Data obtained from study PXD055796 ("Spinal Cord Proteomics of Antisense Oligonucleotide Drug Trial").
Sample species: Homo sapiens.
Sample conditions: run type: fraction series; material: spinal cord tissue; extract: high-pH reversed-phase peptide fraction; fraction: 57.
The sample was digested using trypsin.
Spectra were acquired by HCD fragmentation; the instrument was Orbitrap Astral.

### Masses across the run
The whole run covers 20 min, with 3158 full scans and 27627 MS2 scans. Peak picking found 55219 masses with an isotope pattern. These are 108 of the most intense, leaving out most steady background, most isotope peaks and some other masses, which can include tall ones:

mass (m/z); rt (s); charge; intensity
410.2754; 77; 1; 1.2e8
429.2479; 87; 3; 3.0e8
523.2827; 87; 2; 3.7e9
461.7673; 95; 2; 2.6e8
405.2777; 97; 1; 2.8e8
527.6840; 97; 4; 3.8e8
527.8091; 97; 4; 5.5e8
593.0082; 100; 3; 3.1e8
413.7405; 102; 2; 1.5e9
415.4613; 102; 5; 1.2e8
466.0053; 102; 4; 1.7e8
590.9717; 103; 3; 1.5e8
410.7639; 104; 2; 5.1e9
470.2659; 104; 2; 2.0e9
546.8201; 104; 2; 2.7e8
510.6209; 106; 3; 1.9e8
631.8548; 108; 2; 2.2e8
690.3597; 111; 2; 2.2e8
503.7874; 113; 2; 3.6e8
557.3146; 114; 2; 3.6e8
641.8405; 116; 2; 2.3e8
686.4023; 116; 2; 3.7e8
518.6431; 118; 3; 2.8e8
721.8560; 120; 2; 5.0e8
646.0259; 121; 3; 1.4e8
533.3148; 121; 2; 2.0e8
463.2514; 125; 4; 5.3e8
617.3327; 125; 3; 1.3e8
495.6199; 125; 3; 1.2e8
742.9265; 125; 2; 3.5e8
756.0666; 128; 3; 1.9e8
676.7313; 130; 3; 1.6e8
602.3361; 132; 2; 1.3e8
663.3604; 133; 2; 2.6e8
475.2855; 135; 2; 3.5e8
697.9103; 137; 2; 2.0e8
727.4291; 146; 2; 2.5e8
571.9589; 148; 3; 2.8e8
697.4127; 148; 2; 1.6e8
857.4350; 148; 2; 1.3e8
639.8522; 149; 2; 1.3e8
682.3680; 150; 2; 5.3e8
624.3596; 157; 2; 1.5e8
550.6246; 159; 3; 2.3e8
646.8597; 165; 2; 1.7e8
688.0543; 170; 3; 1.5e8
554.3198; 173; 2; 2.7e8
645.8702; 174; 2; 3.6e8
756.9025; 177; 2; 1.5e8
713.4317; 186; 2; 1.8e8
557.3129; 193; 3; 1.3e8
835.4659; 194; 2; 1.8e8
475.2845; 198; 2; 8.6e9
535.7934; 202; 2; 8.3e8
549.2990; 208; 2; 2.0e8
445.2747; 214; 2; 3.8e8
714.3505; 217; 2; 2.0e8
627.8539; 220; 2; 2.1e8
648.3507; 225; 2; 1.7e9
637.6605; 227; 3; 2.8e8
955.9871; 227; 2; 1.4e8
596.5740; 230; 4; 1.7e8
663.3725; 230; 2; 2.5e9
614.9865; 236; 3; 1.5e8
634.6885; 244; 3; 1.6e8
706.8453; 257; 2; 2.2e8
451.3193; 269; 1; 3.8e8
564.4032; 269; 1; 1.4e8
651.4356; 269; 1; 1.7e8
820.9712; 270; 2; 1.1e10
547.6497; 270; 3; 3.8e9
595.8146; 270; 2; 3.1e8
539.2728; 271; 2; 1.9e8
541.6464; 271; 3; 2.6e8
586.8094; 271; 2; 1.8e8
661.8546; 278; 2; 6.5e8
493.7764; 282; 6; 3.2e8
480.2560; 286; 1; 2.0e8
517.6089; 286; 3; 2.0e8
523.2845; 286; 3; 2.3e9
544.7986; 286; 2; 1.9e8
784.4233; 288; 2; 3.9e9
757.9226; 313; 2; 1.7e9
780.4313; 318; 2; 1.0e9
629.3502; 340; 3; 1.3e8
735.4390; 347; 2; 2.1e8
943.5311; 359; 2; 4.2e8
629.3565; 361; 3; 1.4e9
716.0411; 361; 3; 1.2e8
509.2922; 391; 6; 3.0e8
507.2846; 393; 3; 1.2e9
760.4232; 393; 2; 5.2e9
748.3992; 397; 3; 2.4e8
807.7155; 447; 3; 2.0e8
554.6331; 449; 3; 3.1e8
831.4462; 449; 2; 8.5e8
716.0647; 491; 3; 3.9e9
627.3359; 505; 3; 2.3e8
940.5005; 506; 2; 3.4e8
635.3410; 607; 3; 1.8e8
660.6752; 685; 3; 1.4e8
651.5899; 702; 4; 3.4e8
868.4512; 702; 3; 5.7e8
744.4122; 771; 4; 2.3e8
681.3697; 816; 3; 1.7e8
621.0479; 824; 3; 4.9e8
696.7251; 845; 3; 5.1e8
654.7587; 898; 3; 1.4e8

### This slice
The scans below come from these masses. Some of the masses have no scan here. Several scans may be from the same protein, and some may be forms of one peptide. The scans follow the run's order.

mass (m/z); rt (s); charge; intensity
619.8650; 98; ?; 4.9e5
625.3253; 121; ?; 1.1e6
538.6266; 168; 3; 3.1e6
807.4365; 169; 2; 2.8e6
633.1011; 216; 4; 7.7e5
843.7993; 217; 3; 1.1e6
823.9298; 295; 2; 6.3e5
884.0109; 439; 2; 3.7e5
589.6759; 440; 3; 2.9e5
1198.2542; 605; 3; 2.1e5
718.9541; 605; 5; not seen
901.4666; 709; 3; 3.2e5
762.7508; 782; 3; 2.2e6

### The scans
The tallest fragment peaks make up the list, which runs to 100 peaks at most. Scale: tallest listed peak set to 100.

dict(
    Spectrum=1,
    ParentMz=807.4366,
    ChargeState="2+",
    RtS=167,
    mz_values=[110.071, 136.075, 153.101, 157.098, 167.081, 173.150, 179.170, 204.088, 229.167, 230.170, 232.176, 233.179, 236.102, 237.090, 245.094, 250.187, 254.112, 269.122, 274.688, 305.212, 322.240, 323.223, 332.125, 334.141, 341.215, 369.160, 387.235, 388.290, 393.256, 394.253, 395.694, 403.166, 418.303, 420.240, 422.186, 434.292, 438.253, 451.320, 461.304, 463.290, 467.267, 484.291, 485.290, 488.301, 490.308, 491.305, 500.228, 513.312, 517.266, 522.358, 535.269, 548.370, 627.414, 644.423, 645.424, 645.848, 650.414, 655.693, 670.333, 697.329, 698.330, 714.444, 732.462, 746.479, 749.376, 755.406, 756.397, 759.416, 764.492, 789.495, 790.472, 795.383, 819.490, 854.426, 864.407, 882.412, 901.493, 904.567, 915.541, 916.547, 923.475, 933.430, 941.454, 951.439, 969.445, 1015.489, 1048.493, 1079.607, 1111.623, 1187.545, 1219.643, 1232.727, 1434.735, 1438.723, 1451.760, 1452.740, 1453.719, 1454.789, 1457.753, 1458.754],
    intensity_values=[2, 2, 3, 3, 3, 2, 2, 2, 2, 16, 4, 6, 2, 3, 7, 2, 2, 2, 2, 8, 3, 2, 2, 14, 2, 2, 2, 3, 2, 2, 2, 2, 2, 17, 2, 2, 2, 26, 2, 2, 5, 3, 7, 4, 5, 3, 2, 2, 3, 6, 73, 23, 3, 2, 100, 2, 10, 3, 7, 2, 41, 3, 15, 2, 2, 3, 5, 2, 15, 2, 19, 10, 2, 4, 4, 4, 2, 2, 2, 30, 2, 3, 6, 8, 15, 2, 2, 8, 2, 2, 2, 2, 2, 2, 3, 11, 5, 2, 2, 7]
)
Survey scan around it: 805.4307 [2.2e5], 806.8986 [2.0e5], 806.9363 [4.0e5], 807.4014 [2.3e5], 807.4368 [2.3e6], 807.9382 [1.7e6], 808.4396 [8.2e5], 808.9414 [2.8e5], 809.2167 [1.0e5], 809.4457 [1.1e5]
Peptide: (+304.21)-DDYPSSPPK(+304.21) (0.99)
From: SUMO-conjugating enzyme UBC9 (UBE2I, P63279)
Peak labels: 136.075 is Imm-Y, 305.212 is tag ion, 420.240 is b1, 434.292 is y1-NH3, 451.320 is y1, 517.266 is b2-H2O, 535.269 is b2, 548.370 is y2, 627.414 is y3-H2O, 645.424 is y3, 670.333 is a3, 698.330 is b3, 714.444 is y4-H2O, 732.462 is y4, 795.383 is b4, 819.490 is y5, 854.426 is a5, 864.407 is b5-H2O, 882.412 is b5, 916.547 is y6, 941.454 is a6, 951.439 is b6-H2O, 969.445 is b6, 1048.493 is b7-H2O, 1079.607 is y7

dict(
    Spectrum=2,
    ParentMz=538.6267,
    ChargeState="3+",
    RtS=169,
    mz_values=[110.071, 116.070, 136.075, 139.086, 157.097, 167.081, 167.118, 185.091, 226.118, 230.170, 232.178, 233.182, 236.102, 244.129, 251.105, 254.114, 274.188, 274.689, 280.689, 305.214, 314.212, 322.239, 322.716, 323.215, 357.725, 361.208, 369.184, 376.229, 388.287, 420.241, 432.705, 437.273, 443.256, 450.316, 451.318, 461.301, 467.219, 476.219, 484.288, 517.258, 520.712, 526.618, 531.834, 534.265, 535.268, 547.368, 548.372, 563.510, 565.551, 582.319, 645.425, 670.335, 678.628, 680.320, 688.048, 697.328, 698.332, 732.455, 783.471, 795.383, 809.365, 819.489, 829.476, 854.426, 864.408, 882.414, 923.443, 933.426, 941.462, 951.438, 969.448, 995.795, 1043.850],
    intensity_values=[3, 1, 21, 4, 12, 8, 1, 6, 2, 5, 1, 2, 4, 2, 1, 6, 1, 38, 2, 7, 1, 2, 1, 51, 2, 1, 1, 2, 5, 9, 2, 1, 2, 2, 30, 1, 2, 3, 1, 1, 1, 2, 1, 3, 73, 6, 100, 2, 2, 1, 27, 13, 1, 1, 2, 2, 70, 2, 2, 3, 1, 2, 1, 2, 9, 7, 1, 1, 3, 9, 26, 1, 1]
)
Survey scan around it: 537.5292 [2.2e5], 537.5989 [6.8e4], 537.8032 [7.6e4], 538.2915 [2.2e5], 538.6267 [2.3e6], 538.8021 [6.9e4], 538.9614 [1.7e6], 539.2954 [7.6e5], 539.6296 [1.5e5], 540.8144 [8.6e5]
Same neutral mass as scan 1, in a different charge state and at about the same time. Recurring here: scan 1's b4, b5, b6, y1, y2, y3, y4 and y5.
Peptide: (+304.21)-DDYPSSPPK(+304.21) (0.99)
From: SUMO-conjugating enzyme UBC9 (UBE2I, P63279)
Peak labels: 136.075 is Imm-Y, 157.097 is PS-CO internal, 167.081 is PS-H2O internal, 185.091 is PS internal, 274.689 is y2^2, 305.214 is tag ion, 323.215 is y3^2, 357.725 is y4-H2O^2, 420.241 is b1, 451.318 is y1, 517.258 is b2-H2O, 535.268 is b2, 548.372 is y2, 645.425 is y3, 670.335 is a3, 680.320 is b3-H2O, 698.332 is b3, 732.455 is y4, 795.383 is b4, 819.489 is y5, 854.426 is a5, 864.408 is b5-H2O, 882.414 is b5, 951.438 is b6-H2O, 969.448 is b6

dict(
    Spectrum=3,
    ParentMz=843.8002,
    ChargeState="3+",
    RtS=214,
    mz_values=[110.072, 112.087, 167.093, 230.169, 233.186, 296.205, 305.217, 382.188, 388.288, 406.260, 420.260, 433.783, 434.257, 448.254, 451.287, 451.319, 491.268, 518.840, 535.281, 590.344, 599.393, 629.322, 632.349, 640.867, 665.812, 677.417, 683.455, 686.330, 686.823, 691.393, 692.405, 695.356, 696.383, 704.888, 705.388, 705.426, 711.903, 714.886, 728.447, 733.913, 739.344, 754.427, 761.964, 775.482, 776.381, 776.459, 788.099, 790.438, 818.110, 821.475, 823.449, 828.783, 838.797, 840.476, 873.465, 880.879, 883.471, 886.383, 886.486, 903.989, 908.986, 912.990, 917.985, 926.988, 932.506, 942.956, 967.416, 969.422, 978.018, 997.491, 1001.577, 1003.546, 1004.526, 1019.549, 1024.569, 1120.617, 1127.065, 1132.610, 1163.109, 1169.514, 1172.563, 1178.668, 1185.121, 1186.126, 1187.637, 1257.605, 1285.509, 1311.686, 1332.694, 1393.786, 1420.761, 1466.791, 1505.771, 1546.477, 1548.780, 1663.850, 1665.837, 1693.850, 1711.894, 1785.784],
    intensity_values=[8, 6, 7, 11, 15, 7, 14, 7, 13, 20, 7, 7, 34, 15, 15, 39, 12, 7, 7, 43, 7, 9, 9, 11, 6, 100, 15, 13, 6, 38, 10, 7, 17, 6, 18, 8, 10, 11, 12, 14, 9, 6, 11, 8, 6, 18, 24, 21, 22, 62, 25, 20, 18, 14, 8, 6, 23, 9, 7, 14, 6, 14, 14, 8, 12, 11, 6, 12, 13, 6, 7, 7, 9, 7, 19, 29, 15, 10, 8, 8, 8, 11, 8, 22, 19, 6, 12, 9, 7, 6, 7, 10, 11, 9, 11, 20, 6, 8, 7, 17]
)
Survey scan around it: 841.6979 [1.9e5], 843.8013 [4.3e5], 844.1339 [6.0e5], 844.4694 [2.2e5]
Peptide: (+304.21)-EK(+304.21)PTDTEGLEGSPEK(+304.21) (0.99)
From: Protein phosphatase 1 regulatory subunit 12B (PPP1R12B, O60237)
Peak labels: 305.217 is tag ion, 406.260 is a1, 433.783 is b2^2, 434.257 is b1, 451.319 is y1, 590.344 is b5^2, 632.349 is b6-NH3^2, 640.867 is b6^2, 677.417 is y3, 696.383 is b7-H2O^2, 705.388 is b7^2, 733.913 is b8^2, 790.438 is b9^2, 821.475 is y5, 883.471 is b11^2, 917.985 is b12-H2O^2, 926.988 is b12^2, 932.506 is y6-H2O, 1120.617 is y8, 1332.694 is y10-H2O, 1466.791 is b8, 1548.780 is y12-H2O, 1663.850 is y13

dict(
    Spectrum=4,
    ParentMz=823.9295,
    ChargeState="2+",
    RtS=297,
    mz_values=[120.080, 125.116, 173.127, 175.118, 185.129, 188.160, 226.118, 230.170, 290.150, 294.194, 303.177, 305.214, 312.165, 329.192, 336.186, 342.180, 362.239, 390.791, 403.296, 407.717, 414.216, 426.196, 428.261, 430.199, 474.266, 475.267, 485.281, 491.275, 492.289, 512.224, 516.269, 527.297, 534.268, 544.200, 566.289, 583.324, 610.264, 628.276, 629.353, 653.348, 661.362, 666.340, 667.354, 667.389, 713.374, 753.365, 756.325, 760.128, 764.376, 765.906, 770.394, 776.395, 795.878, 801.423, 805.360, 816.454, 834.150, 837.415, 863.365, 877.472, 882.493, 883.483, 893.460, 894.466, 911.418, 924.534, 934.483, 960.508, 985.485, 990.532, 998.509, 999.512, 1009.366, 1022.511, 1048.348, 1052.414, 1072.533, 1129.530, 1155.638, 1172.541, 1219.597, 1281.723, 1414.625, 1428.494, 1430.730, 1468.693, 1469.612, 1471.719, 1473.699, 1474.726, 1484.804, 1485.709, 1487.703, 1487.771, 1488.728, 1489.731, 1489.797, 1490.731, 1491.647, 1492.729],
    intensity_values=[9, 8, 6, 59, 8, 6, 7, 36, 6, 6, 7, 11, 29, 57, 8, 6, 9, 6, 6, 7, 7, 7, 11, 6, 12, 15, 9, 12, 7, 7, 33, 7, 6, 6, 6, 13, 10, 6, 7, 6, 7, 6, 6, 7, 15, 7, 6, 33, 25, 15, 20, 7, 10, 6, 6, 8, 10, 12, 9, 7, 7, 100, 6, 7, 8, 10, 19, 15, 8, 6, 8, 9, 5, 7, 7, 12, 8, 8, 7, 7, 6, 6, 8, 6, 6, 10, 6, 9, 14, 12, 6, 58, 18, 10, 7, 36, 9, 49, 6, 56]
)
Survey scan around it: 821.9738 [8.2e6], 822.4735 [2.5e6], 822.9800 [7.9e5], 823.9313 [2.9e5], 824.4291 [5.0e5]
Peptide: (+304.21)-GETGDLGPMGVPGR (0.99)
From: Collagen alpha-3(VI) chain (COL6A3, P12111)
Peak labels: 175.118 is y1, 305.214 is tag ion, 312.165 is y3-NH3, 329.192 is y3, 362.239 is b1, 428.261 is y4, 485.281 is y5, 491.275 is b2, 713.374 is y7, 753.365 is y8-NH3, 764.376 is b5, 770.394 is y8, 877.472 is b6, 883.483 is y9, 934.483 is b7, 998.509 is y10, 999.512 is y10 13C, 1219.597 is b10

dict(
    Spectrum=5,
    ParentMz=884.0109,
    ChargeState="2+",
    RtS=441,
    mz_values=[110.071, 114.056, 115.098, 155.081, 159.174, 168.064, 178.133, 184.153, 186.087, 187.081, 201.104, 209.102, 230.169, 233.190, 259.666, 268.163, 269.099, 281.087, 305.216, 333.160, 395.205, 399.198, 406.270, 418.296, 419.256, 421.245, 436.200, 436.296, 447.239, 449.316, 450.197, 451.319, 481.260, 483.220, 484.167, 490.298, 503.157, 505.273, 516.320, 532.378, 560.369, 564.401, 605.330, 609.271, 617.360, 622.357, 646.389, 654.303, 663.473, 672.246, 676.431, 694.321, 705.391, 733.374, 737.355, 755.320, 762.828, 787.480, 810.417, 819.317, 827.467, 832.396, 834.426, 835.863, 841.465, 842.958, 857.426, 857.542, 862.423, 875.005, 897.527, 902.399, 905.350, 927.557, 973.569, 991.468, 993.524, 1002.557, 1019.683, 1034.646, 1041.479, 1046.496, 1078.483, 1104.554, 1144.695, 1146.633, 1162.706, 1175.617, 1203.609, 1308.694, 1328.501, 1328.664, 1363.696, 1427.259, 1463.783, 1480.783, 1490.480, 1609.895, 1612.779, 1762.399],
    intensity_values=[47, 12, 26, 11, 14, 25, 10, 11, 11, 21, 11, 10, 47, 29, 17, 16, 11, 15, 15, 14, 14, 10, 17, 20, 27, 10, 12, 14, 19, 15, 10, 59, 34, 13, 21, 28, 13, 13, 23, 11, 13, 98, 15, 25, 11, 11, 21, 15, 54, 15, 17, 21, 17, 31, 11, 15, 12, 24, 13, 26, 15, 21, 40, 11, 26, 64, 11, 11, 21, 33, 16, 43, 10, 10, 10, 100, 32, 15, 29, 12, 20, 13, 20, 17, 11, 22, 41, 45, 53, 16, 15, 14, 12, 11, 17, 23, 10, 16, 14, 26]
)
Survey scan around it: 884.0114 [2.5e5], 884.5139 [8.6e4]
Peptide: (+304.21)-NADQEELVK(+304.21)I (0.99)
From: Collagen alpha-3(VI) chain (COL6A3, P12111)
Peak labels: 305.216 is tag ion, 419.256 is b1, 490.298 is b2, 564.401 is y2, 605.330 is b3, 663.473 is y3, 705.391 is a4, 733.374 is b4, 834.426 is a5, 862.423 is b5, 875.005 is prec-H2O^2, 991.468 is b6, 1034.646 is y6, 1104.554 is b7, 1144.695 is y7-H2O, 1162.706 is y7, 1175.617 is a8, 1203.609 is b8

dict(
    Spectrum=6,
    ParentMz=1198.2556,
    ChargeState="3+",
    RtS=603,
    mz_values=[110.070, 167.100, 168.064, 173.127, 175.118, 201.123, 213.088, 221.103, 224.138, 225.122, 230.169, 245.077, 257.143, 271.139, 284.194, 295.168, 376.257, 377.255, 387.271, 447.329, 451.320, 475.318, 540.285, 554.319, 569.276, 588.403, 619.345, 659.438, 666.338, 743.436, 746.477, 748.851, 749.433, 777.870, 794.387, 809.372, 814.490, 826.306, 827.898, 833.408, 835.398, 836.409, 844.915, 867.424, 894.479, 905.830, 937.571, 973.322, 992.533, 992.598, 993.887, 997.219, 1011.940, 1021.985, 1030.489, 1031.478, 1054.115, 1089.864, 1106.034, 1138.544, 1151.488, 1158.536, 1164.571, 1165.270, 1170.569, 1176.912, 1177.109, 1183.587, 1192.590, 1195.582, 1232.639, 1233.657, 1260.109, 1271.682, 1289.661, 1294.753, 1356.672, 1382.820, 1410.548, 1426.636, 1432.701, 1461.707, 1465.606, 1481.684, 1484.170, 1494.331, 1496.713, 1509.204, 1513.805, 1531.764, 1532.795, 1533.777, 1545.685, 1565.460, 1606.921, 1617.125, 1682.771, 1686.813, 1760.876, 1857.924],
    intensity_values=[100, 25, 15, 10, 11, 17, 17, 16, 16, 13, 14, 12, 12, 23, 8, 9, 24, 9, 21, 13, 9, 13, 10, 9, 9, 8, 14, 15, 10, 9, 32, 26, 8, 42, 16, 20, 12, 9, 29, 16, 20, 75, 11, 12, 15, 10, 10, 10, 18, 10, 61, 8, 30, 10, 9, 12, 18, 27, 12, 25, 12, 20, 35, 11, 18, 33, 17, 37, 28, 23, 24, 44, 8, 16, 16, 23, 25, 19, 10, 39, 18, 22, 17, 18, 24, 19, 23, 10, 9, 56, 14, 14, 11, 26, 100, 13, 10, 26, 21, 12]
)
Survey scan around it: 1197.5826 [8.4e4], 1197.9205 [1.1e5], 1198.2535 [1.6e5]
Peptide: (+304.21)-AVLASMDNENM(+15.99)HTPDIGGQGTTSEAIQDVIR via the M+2 peak (0.75) / (+304.21)-AVLASM(+15.99)DNENMHTPDIGGQGTTSEAIQDVIR via the M+2 peak (0.10)
Too few site-determining ions to place the modification firmly.
From: Isocitrate dehydrogenase [NAD] subunit gamma, mitochondrial (IDH3G, P51553)
Peak labels (top candidate): 110.070 is Imm-H, 175.118 is y1, 284.194 is VLA internal, 376.257 is b1, 387.271 is y3, 447.329 is a2, 475.318 is b2, 588.403 is b3, 659.438 is b4, 743.436 is y6, 746.477 is b5, 992.533 is b7, 1021.985 is b16-NH3^2, 1030.489 is b16^2, 1232.639 is y11, 1289.661 is y12, 1432.701 is b11-CH4SO, 1496.713 is b11, 1531.764 is y15

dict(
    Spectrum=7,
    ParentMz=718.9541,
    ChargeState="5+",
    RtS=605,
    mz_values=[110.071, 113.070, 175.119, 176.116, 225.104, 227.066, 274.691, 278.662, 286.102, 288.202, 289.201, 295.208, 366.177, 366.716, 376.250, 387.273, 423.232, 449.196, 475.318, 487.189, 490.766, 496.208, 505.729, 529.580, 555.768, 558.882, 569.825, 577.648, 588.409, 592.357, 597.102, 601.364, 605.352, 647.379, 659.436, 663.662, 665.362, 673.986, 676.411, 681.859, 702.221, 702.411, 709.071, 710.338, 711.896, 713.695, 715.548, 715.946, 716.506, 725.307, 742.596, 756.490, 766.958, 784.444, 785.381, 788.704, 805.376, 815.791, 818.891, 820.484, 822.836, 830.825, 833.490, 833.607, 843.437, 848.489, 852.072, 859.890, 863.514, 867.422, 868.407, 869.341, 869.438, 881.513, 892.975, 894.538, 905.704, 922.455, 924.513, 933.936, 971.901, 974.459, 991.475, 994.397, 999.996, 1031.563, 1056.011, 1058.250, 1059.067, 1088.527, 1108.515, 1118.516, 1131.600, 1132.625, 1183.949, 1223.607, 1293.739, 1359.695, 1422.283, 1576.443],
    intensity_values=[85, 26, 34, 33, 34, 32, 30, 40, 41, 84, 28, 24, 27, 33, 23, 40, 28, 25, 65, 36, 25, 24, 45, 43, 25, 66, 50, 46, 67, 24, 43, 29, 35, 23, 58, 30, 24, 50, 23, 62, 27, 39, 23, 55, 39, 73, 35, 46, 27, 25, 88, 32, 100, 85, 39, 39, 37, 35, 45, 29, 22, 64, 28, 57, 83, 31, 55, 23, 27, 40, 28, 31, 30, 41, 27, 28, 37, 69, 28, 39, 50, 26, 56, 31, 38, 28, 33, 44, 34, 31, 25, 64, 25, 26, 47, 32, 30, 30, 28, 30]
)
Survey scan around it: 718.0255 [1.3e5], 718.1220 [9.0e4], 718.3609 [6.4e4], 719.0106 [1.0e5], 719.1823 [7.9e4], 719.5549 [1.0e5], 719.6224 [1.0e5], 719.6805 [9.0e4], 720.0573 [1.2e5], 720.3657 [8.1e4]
Peptide: (+304.21)-AVLASM(+15.99)DNENMHTPDIGGQGTTSEAIQDVIR (0.70) / (+304.21)-AVLASMDNENM(+15.99)HTPDIGGQGTTSEAIQDVIR (0.20)
Too few site-determining ions to place the modification firmly.
From: Isocitrate dehydrogenase [NAD] subunit gamma, mitochondrial (IDH3G, P51553)
Peak labels (top candidate): 110.071 is Imm-H, 175.119 is y1, 288.202 is y2, 376.250 is b1, 387.273 is y3, 475.318 is b2, 588.409 is b3, 659.436 is b4, 715.548 is prec-NH3^5, 1131.600 is y10

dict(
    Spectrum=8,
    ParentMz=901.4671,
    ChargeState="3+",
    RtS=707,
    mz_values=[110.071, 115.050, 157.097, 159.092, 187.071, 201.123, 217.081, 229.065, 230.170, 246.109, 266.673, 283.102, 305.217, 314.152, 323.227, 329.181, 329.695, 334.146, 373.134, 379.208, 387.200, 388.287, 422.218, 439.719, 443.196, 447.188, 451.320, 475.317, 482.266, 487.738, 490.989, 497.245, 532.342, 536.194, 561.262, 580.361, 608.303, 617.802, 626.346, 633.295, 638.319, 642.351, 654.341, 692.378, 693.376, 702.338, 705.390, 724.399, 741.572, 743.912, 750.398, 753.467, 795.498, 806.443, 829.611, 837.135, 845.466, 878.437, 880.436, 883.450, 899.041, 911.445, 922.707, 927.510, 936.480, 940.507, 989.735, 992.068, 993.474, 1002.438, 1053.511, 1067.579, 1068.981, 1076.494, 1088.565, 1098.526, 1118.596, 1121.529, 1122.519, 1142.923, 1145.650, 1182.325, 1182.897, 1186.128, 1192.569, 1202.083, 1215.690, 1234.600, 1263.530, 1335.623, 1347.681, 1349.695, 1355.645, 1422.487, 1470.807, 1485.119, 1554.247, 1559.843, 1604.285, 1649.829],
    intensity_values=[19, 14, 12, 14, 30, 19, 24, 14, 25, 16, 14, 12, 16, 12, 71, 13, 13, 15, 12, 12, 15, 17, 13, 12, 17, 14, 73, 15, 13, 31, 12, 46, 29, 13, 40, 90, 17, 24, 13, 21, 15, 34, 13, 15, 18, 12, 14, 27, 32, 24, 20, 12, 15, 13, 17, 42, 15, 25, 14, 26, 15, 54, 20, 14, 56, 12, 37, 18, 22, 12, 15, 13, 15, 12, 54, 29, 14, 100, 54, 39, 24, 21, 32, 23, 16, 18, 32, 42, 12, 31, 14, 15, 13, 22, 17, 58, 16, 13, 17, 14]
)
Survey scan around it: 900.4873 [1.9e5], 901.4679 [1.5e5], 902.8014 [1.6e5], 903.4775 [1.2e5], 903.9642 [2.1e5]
Peptide: (+304.21)-GLGC(+57.02)GEGGEIIVTDMDTIEK(+304.21) (0.90)
From: Ubiquitin-like modifier-activating enzyme 1 (UBA1, P22314)
Peak labels: 305.217 is tag ion, 451.320 is y1, 475.317 is b2, 532.342 is b3, 580.361 is y2, 692.378 is b4, 878.437 is b6, 1121.529 is b9, 1234.600 is b10, 1347.681 is b11

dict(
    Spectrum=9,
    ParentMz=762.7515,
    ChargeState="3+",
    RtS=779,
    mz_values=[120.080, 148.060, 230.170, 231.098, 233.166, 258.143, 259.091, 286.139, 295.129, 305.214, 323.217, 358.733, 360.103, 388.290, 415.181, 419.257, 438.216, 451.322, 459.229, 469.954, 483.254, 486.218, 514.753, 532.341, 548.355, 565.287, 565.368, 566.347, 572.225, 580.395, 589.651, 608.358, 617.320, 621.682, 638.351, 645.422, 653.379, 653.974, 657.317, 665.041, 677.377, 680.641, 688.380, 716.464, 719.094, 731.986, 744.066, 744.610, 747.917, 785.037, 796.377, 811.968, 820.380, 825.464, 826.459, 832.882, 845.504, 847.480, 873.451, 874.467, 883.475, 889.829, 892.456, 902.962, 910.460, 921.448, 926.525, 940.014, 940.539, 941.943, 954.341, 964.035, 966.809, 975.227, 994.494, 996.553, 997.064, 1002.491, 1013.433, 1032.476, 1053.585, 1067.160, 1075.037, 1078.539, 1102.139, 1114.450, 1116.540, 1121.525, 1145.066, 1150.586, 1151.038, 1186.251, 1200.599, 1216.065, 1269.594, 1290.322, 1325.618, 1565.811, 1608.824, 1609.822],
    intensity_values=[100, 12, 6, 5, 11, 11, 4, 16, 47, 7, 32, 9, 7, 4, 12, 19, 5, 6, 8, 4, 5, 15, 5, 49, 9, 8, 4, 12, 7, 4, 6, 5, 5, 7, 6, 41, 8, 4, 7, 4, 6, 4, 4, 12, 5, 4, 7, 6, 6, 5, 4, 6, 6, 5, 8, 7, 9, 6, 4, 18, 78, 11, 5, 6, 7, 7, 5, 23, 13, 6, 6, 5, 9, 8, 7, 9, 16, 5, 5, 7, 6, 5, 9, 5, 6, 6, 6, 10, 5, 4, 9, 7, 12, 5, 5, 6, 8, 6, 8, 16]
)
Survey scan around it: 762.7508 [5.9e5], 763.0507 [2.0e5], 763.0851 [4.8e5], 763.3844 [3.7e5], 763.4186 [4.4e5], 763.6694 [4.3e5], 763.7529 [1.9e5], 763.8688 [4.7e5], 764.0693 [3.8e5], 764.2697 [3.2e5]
Peptide: (+304.21)-NLLAEEK(+304.21)DEDLLFE (0.99)
From: V-type proton ATPase subunit D (ATP6V1D, Q9Y5K8)
Peak labels: 120.080 is Imm-F, 148.060 is y1, 295.129 is y2, 305.214 is tag ion, 360.103 is DED internal, 419.257 is b1, 532.341 is b2, 645.422 is b3, 677.377 is EK(+304.21)D internal, 716.464 is b4, 845.504 is b5, 874.467 is b10-H2O^2, 883.475 is b10^2, 940.014 is b11^2, 996.553 is b12^2

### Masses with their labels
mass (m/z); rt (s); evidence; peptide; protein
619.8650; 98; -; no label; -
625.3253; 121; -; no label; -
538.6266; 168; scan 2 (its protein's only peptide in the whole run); (+304.21)-DDYPSSPPK(+304.21); UBE2I (rests on one peptide)
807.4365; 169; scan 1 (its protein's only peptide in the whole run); (+304.21)-DDYPSSPPK(+304.21); UBE2I (rests on one peptide)
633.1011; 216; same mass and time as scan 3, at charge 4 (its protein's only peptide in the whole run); (+304.21)-EK(+304.21)PTDTEGLEGSPEK(+304.21); PPP1R12B (rests on one peptide)
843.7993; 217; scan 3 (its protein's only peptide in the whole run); (+304.21)-EK(+304.21)PTDTEGLEGSPEK(+304.21); PPP1R12B (rests on one peptide)
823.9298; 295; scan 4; (+304.21)-GETGDLGPMGVPGR; COL6A3
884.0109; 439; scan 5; (+304.21)-NADQEELVK(+304.21)I; COL6A3
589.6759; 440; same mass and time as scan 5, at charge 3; (+304.21)-NADQEELVK(+304.21)I; COL6A3
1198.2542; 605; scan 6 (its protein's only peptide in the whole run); (+304.21)-AVLASMDNENM(+15.99)HTPDIGGQGTTSEAIQDVIR via the M+2 peak (site uncertain); IDH3G (rests on one peptide)
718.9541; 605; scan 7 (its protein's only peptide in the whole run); (+304.21)-AVLASM(+15.99)DNENMHTPDIGGQGTTSEAIQDVIR (site uncertain); IDH3G (rests on one peptide)
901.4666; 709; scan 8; (+304.21)-GLGC(+57.02)GEGGEIIVTDMDTIEK(+304.21); UBA1
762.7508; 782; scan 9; (+304.21)-NLLAEEK(+304.21)DEDLLFE; ATP6V1D

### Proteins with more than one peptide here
- Scans 4 and 5: 2 peptides of Collagen alpha-3(VI) chain (COL6A3, P12111). These scans cover residues 1372-1381 and 2171-2184 of its 3177 residues.